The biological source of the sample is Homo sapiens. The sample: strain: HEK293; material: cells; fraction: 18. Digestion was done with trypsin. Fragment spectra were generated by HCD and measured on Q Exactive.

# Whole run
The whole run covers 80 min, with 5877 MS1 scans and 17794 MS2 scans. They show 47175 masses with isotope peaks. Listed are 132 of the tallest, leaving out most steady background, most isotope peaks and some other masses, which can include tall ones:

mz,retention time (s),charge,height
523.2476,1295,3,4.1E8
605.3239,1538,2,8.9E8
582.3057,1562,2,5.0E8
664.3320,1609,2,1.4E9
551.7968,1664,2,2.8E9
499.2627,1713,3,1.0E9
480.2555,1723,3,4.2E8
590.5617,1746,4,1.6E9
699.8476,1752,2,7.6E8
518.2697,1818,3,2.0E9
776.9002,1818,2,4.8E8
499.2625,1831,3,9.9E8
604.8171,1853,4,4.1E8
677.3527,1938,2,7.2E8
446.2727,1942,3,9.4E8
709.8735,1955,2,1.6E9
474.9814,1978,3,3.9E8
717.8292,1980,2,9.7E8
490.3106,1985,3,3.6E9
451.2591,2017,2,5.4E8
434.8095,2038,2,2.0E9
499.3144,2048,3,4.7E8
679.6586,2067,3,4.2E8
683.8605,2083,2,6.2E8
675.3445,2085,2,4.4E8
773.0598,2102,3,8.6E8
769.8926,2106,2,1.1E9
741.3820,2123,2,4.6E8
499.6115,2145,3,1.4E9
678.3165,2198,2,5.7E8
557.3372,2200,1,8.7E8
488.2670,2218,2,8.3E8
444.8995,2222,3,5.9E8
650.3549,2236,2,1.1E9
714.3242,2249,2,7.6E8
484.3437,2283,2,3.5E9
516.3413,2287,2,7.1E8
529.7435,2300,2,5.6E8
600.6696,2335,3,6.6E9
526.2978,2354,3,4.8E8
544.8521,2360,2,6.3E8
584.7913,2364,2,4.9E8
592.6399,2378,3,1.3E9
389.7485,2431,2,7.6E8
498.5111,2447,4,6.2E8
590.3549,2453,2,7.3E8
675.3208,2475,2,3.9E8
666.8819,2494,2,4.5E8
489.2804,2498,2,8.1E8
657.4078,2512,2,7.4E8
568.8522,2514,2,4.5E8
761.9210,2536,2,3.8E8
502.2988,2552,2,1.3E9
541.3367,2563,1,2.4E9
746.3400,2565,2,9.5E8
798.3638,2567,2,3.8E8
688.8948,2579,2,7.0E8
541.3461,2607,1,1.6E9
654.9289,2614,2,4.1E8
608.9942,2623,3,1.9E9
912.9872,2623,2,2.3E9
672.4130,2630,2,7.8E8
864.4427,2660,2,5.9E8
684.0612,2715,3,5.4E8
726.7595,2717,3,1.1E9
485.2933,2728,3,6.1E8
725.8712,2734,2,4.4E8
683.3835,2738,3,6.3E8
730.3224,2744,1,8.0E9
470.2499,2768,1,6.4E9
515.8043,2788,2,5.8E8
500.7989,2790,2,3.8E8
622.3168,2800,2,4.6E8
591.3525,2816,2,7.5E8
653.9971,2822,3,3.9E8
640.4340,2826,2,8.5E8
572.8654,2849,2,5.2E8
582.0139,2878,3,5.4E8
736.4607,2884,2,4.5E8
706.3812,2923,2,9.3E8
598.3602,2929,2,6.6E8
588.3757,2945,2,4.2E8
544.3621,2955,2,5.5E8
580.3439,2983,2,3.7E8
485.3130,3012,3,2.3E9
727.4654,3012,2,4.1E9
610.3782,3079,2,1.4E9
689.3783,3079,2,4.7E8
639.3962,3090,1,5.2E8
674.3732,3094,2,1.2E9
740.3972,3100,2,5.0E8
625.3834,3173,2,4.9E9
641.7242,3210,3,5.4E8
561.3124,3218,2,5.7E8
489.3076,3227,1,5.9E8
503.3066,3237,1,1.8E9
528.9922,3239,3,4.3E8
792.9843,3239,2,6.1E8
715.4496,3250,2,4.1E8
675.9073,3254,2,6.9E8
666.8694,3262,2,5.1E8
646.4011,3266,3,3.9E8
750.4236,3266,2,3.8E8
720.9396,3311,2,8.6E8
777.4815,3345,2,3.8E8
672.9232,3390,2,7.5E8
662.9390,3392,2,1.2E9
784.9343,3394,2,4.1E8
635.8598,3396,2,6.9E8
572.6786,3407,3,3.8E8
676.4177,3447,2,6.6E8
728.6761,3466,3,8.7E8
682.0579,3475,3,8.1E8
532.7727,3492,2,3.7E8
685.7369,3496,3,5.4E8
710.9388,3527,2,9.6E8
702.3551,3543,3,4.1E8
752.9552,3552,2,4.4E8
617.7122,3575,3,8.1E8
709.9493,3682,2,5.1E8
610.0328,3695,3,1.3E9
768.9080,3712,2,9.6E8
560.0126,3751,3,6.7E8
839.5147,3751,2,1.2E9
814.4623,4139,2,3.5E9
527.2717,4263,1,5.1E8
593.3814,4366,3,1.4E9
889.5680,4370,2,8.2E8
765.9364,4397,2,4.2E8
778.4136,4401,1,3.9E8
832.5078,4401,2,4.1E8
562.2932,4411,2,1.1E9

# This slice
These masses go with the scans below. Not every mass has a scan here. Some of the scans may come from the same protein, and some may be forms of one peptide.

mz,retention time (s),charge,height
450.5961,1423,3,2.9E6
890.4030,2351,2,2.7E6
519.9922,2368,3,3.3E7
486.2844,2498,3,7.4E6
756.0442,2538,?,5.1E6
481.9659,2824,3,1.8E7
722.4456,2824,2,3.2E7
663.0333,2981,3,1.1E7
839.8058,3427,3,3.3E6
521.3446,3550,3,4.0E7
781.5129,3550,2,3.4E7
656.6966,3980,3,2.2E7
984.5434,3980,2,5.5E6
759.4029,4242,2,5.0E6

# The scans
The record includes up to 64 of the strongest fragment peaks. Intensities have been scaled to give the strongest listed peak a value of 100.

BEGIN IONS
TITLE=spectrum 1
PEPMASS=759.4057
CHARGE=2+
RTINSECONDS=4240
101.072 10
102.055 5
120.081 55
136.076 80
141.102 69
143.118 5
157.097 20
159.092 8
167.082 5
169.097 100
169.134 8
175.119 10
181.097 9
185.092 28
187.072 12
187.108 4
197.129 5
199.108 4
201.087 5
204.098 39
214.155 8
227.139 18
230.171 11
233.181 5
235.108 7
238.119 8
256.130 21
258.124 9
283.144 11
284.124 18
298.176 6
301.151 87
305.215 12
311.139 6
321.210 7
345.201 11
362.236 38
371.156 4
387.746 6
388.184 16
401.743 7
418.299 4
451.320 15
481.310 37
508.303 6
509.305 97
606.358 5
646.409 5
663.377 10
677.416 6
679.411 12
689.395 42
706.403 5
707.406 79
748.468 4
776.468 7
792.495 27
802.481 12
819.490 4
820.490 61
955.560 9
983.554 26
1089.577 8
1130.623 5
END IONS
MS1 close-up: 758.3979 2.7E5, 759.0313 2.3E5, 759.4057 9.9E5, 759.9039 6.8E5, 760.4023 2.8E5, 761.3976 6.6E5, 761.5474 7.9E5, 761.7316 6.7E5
Fragment ions:
204.098  y2
301.151  y3
388.184  y4
362.236  b1
509.305  b2
606.358  b3
707.406  b4
820.490  b5
983.554  b6
1130.623  b7
187.072  y2-NH3
284.124  y3-NH3
371.156  y4-NH3
689.395  b4-H2O
802.481  b5-H2O
481.310  a2
679.411  a4
792.495  a5
955.560  a6
141.102  int. PA-CO
157.097  int. SP-CO
167.082  int. SP-H2O
169.097  int. PA
181.097  int. PT-H2O
185.092  int. SP
199.108  int. PT
235.108  int. FS
238.119  int. SPA-H2O
256.130  int. SPA
283.144  int. YF-CO
311.139  int. YF
120.081  Imm-F
136.076  Imm-Y
305.215  intact tag
Sequence: [+304.2071]-GFPTIYFSPAN
Reliability: 99%
Alternatives: none close

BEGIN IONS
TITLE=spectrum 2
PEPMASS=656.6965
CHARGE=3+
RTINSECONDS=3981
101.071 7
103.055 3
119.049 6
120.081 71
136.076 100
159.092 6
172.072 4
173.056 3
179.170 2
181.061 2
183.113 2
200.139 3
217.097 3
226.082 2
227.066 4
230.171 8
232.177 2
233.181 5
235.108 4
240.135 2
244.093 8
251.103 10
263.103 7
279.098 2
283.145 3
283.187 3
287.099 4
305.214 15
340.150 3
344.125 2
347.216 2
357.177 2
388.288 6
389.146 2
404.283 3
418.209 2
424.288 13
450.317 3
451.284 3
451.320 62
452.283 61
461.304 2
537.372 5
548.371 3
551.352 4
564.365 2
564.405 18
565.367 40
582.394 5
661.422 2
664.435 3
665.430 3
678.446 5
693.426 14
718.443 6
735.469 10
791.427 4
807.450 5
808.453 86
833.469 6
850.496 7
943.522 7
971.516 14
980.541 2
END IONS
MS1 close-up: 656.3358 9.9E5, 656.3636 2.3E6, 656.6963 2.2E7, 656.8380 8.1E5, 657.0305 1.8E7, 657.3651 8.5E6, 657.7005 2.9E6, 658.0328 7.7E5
Fragment ions:
451.320  y1
564.405  y2
678.446  y3
735.469  y4
850.496  y5
452.283  b1
565.367  b2
693.426  b3
808.453  b4
971.516  b5
661.422  y3-NH3
718.443  y4-NH3
833.469  y5-NH3
980.541  y6-NH3
791.427  b4-NH3
424.288  a1
537.372  a2
665.430  a3
943.522  a5
172.072  int. GN
173.056  int. DG
235.108  int. FD-CO
244.093  int. QD
251.103  int. DY-CO
263.103  int. FD
279.098  int. DY
287.099  int. DGN
357.177  int. LQD
101.071  Imm-Q
120.081  Imm-F
136.076  Imm-Y
305.214  intact tag
Sequence: [+304.2071]-FLQDYFDGNLK[+304.2071]
Reliability: 99%
Alternatives: none close

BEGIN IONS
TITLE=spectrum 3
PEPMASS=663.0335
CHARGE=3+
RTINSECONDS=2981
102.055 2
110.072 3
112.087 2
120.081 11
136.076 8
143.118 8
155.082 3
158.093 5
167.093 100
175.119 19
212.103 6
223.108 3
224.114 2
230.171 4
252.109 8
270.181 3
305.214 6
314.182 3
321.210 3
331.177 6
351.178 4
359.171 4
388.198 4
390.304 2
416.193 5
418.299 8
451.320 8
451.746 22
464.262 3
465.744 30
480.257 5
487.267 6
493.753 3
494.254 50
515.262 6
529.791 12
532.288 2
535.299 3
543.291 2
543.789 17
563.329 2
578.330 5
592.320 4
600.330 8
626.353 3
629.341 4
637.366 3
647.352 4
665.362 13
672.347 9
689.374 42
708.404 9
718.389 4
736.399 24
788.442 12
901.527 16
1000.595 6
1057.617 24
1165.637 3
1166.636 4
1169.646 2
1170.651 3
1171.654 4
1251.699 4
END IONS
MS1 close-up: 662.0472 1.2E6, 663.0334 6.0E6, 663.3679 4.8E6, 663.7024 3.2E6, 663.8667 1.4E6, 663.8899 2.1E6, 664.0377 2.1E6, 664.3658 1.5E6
Fragment ions:
175.119  y1
535.299  y5
592.320  y6
689.374  y7
788.442  y8
901.527  y9
1000.595  y10
1057.617  y11
1251.699  y12
626.353  y12++
418.299  b1
578.330  b2
665.362  b3
736.399  b4
465.744  b5++
494.254  b6++
543.789  b7++
600.330  b8++
158.093  y1-NH3
314.182  y3-NH3
672.347  y7-NH3
647.352  b3-H2O
718.389  b4-H2O
390.304  a1
637.366  a3
708.404  a4
155.082  int. PG
212.103  int. PGG
224.114  int. H[+57.0215]G-CO
252.109  int. H[+57.0215]G
270.181  int. GVL
351.178  int. H[+57.0215]GV
359.171  int. PGGF
416.193  int. PGGFG
464.262  int. H[+57.0215]GVL
515.262  int. PGGFGV
110.072  Imm-H
112.087  Imm-R-NH3
120.081  Imm-F
305.214  intact tag
Sequence: [+304.2071]-LC[+57.0215]SAH[+57.0215]GVLVPGGFGVR
Reliability: 90%
Alternatives: none close

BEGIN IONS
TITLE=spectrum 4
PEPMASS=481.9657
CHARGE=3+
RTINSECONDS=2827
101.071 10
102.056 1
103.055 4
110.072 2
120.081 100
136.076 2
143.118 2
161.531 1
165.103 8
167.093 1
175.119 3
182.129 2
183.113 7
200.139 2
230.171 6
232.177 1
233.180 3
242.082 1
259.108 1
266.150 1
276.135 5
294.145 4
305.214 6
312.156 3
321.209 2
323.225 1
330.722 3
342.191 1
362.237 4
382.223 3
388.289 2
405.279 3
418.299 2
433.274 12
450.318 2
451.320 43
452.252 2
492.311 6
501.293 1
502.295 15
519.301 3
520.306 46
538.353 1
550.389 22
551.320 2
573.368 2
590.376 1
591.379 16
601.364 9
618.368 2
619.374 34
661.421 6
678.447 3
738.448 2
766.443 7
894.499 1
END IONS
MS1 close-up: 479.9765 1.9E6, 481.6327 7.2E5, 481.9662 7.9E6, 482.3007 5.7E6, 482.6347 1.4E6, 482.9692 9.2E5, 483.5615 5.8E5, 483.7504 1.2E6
Fragment ions:
451.320  y1
550.389  y2
678.447  y3
362.237  b1
433.274  b2
520.306  b3
619.374  b4
766.443  b5
894.499  b6
661.421  y3-NH3
502.295  b3-H2O
601.364  b4-H2O
405.279  a2
492.311  a3
591.379  a4
738.448  a5
276.135  int. FQ
101.071  Imm-Q
120.081  Imm-F
305.214  intact tag
Sequence: [+304.2071]-GASVFQVK[+304.2071]
Reliability: 99%
Alternatives: none close

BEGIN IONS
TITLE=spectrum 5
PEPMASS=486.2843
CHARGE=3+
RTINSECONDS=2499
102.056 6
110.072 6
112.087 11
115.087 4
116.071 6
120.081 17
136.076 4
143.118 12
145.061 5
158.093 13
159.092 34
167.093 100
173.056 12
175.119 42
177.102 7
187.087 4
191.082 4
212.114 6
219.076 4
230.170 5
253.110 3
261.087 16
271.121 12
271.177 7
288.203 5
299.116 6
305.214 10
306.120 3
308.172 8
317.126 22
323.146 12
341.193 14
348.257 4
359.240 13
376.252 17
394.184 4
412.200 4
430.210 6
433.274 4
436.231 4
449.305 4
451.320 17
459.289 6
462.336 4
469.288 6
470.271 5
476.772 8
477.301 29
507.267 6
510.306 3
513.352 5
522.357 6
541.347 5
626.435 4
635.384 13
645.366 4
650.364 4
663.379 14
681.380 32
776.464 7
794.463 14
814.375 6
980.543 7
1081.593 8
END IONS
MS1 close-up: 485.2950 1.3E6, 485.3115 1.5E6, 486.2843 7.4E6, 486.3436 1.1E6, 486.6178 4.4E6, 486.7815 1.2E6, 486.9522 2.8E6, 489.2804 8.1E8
Fragment ions:
175.119  y1
288.203  y2
359.240  y3
681.380  y5
341.193  y5++
794.463  y6
980.543  y7
1081.593  y8
376.252  b1
477.301  b2
663.379  b3
776.464  b4
158.093  y1-NH3
271.177  y2-NH3
469.288  y4-H2O
470.271  y4-NH3
459.289  b2-H2O
645.366  b3-H2O
476.772  b5-H2O++
348.257  a1
449.305  a2
635.384  a3
308.172  int. LH[+57.0215]
323.146  int. H[+57.0215]Q
394.184  int. H[+57.0215]QA
436.231  int. LH[+57.0215]Q
507.267  int. LH[+57.0215]QA
110.072  Imm-H
112.087  Imm-R-NH3
159.092  Imm-W
305.214  intact tag
Sequence: [+304.2071]-ATWLH[+57.0215]QALR
Reliability: 75%
Alternatives: another sequence or form (25%)

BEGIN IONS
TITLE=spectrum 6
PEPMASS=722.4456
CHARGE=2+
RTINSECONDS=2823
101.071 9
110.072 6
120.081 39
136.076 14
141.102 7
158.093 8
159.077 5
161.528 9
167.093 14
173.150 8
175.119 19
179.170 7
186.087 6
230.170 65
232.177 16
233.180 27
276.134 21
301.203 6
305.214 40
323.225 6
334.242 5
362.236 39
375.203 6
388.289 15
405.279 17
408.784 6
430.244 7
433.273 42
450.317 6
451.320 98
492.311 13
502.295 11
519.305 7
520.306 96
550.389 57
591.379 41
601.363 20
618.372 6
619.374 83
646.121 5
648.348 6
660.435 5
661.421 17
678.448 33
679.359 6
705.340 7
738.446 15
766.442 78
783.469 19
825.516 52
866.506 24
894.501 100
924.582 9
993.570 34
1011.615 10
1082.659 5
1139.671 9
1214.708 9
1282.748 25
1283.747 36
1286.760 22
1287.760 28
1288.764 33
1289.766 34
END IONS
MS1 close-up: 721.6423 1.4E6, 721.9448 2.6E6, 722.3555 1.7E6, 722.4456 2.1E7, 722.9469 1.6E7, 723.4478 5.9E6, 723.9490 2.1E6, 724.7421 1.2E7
Same neutral mass as scan 4, at another charge and at about the same time. Shared peaks include scan 4's b2, b3, b4, b5, b6, y1, y2 and y3.
Fragment ions:
451.320  y1
550.389  y2
678.448  y3
825.516  y4
924.582  y5
1011.615  y6
1082.659  y7
362.236  b1
433.273  b2
520.306  b3
619.374  b4
766.442  b5
894.501  b6
993.570  b7
660.435  y3-H2O
661.421  y3-NH3
502.295  b3-H2O
601.363  b4-H2O
334.242  a1
405.279  a2
492.311  a3
591.379  a4
738.446  a5
866.506  a6
159.077  int. AS
276.134  int. FQ
375.203  int. VFQ
101.071  Imm-Q
120.081  Imm-F
305.214  intact tag
Sequence: [+304.2071]-GASVFQVK[+304.2071]
Reliability: 99%
Alternatives: none close

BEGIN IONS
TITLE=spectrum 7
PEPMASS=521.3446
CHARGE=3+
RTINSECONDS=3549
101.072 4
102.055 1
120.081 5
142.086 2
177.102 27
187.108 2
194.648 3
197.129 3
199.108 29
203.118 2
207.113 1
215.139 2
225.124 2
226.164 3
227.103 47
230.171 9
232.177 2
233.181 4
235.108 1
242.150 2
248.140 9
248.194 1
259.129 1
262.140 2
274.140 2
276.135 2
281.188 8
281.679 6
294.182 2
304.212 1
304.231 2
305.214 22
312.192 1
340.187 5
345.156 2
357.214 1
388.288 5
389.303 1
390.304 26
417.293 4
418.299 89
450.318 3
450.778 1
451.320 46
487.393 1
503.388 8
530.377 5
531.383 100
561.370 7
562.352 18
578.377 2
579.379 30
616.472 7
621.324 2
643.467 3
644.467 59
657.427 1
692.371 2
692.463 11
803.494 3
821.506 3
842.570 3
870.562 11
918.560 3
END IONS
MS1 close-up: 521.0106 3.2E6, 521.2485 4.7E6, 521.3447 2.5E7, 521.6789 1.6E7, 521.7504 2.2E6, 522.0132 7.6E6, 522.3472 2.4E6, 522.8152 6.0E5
Fragment ions:
451.320  y1
226.164  y1++
579.379  y2
692.463  y3
821.506  y4
918.560  y5
418.299  b1
531.383  b2
644.467  b3
870.562  b5
561.370  y2-H2O
562.352  y2-NH3
281.679  y2-NH3++
803.494  y4-H2O
450.778  y5-H2O++
390.304  a1
503.388  a2
616.472  a3
842.570  a5
199.108  int. PE-CO
227.103  int. PE
242.150  int. IQ
340.187  int. IPE
101.072  Imm-Q
102.055  Imm-E
305.214  intact tag
Sequence: [+304.2071]-IIIPEIQK[+304.2071]
Reliability: 99%
Alternatives: none close

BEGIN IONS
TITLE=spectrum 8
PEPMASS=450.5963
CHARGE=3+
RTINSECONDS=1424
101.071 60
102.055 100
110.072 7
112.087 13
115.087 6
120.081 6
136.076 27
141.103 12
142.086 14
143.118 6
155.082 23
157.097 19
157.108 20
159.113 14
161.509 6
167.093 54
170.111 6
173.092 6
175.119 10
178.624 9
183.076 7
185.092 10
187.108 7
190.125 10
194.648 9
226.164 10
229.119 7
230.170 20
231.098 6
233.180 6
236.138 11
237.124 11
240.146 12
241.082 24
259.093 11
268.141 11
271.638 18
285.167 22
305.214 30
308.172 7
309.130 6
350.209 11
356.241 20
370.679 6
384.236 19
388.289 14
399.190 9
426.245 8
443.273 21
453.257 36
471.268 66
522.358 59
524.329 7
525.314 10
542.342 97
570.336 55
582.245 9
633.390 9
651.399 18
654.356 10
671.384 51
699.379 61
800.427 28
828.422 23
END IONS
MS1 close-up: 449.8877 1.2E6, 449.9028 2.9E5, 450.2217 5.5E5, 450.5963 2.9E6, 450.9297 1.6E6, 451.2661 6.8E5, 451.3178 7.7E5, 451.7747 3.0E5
Fragment ions:
226.164  y1++
522.358  y2
651.399  y3
285.167  b2
384.236  b3
471.268  b4
236.138  b4++
570.336  b5
699.379  b6
828.422  b7
633.390  y3-H2O
268.141  b2-NH3
453.257  b4-H2O
356.241  a3
443.273  a4
542.342  a5
671.384  a6
800.427  a7
101.071  Imm-Q
102.055  Imm-E
112.087  Imm-R-NH3
305.214  intact tag
Sequence: RQVSVEEAK[+304.2071]
Reliability: 99%
Alternatives: none close

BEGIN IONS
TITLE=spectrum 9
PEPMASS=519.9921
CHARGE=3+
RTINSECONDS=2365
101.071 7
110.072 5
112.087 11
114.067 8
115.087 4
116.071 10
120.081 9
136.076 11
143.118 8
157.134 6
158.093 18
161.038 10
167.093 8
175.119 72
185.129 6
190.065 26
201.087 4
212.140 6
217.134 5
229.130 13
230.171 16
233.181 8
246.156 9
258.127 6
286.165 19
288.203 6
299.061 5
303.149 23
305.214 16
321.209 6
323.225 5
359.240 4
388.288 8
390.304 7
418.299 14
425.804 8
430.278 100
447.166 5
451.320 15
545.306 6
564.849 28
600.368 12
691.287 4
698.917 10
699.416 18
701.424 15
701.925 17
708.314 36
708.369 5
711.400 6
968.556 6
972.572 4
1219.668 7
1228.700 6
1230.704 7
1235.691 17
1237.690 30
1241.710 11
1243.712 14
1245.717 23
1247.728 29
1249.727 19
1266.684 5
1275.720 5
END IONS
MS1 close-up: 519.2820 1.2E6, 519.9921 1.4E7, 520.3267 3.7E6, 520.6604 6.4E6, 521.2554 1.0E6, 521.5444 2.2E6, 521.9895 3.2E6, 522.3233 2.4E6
Fragment ions:
175.119  y1
246.156  y2
359.240  y3
430.278  y4
545.306  y5
708.369  y6
418.299  b1
425.804  b2++
564.849  b4++
600.368  b5++
158.093  y1-NH3
229.130  y2-NH3
390.304  a1
711.400  int. K[+304.2071]YD
112.087  Imm-R-NH3
136.076  Imm-Y
305.214  intact tag
Sequence: [+304.2071]-IK[+304.2071]YDAIAR
Reliability: 99%
Alternatives: none close

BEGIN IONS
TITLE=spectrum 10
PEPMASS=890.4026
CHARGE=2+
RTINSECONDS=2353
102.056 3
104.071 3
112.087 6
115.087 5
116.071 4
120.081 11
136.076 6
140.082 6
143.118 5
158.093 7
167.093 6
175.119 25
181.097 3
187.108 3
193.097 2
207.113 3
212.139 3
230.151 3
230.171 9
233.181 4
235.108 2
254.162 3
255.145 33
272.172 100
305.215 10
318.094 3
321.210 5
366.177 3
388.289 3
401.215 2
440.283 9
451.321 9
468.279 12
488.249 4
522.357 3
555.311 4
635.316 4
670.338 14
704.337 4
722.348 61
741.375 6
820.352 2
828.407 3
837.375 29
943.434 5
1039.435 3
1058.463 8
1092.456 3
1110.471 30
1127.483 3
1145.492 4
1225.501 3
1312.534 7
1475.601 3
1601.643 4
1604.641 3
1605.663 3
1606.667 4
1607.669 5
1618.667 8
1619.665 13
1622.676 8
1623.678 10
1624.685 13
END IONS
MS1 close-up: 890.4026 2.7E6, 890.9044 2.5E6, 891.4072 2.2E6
Fragment ions:
175.119  y1
272.172  y2
401.215  y3
488.249  y4
635.316  y5
722.348  y6
837.375  y7
1039.435  y9
1110.471  y10
1225.501  y11
1312.534  y12
468.279  b1
555.311  b2
670.338  b3
741.375  b4
828.407  b5
943.434  b6
1058.463  b7
1145.492  b8
158.093  y1-NH3
254.162  y2-H2O
255.145  y2-NH3
704.337  y6-H2O
820.352  y7-NH3
1092.456  y10-H2O
1127.483  b8-H2O
440.283  a1
207.113  int. SF-CO
235.108  int. SF
318.094  int. SDD
102.056  Imm-E
112.087  Imm-R-NH3
120.081  Imm-F
136.076  Imm-Y
305.215  intact tag
Sequence: [+304.2071]-YSDASDDSFSEPR
Reliability: 99%
Alternatives: none close

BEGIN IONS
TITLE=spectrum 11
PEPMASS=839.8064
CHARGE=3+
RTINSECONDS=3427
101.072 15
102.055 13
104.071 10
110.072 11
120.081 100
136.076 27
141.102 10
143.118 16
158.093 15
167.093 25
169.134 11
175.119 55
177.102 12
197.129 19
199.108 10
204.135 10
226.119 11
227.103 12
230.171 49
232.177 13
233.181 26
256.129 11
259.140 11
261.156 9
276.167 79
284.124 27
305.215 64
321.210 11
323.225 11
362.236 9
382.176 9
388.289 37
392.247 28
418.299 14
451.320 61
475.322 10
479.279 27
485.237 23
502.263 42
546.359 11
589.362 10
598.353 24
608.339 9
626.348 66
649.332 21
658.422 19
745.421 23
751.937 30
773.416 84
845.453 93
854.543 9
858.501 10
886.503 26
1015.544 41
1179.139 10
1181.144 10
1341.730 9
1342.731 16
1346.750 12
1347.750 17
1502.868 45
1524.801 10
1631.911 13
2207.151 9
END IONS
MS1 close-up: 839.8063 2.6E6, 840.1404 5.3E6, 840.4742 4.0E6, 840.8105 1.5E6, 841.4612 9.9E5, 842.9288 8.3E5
Fragment ions:
175.119  y1
276.167  y2
502.263  y4
649.332  y5
845.453  y7
1502.868  y10
751.937  y10++
1631.911  y11
392.247  b1
479.279  b2
626.348  b3
773.416  b4
886.503  b5
1015.544  b6
158.093  y1-NH3
259.140  y2-NH3
485.237  y4-NH3
608.339  b3-H2O
598.353  a3
745.421  a4
858.501  a5
169.134  int. PV-CO
197.129  int. PV
199.108  int. EP-CO
226.119  int. PQ
227.103  int. EP
382.176  int. SFF
658.422  int. PQK[+304.2071]
854.543  int. PQK[+304.2071]PV
101.072  Imm-Q
102.055  Imm-E
120.081  Imm-F
305.215  intact tag
Sequence: [+304.2071]-SSFFIEPQK[+304.2071]PVFPETR
Reliability: 99%
Alternatives: none close

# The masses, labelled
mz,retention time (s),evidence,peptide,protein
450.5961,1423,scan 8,RQVSVEEAK[+304.2071],RALA
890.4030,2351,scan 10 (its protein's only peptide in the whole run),[+304.2071]-YSDASDDSFSEPR,CTPS2 (rests on one peptide)
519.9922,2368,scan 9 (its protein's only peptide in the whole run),[+304.2071]-IK[+304.2071]YDAIAR,SNW1 (rests on one peptide)
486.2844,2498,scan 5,[+304.2071]-ATWLH[+57.0215]QALR (uncertain),"CTBP1, if the peptide is right"
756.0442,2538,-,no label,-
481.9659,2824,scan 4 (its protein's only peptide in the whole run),[+304.2071]-GASVFQVK[+304.2071],MAIP1 (rests on one peptide)
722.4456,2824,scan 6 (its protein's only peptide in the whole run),[+304.2071]-GASVFQVK[+304.2071],MAIP1 (rests on one peptide)
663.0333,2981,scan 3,[+304.2071]-LC[+57.0215]SAH[+57.0215]GVLVPGGFGVR,CTPS1
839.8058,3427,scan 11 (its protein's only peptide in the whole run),[+304.2071]-SSFFIEPQK[+304.2071]PVFPETR,CHAMP1 (rests on one peptide)
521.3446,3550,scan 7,[+304.2071]-IIIPEIQK[+304.2071],CSE1L
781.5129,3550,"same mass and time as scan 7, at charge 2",[+304.2071]-IIIPEIQK[+304.2071],CSE1L
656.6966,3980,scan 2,[+304.2071]-FLQDYFDGNLK[+304.2071],PDIA3
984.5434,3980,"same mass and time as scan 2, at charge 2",[+304.2071]-FLQDYFDGNLK[+304.2071],PDIA3
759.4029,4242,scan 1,[+304.2071]-GFPTIYFSPAN,PDIA3

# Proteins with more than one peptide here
- Scans 1 and 2: 2 peptides of Protein disulfide-isomerase A3 (PDIA3, P30101). These scans cover residues 352-362 and 449-459 of its 505 residues.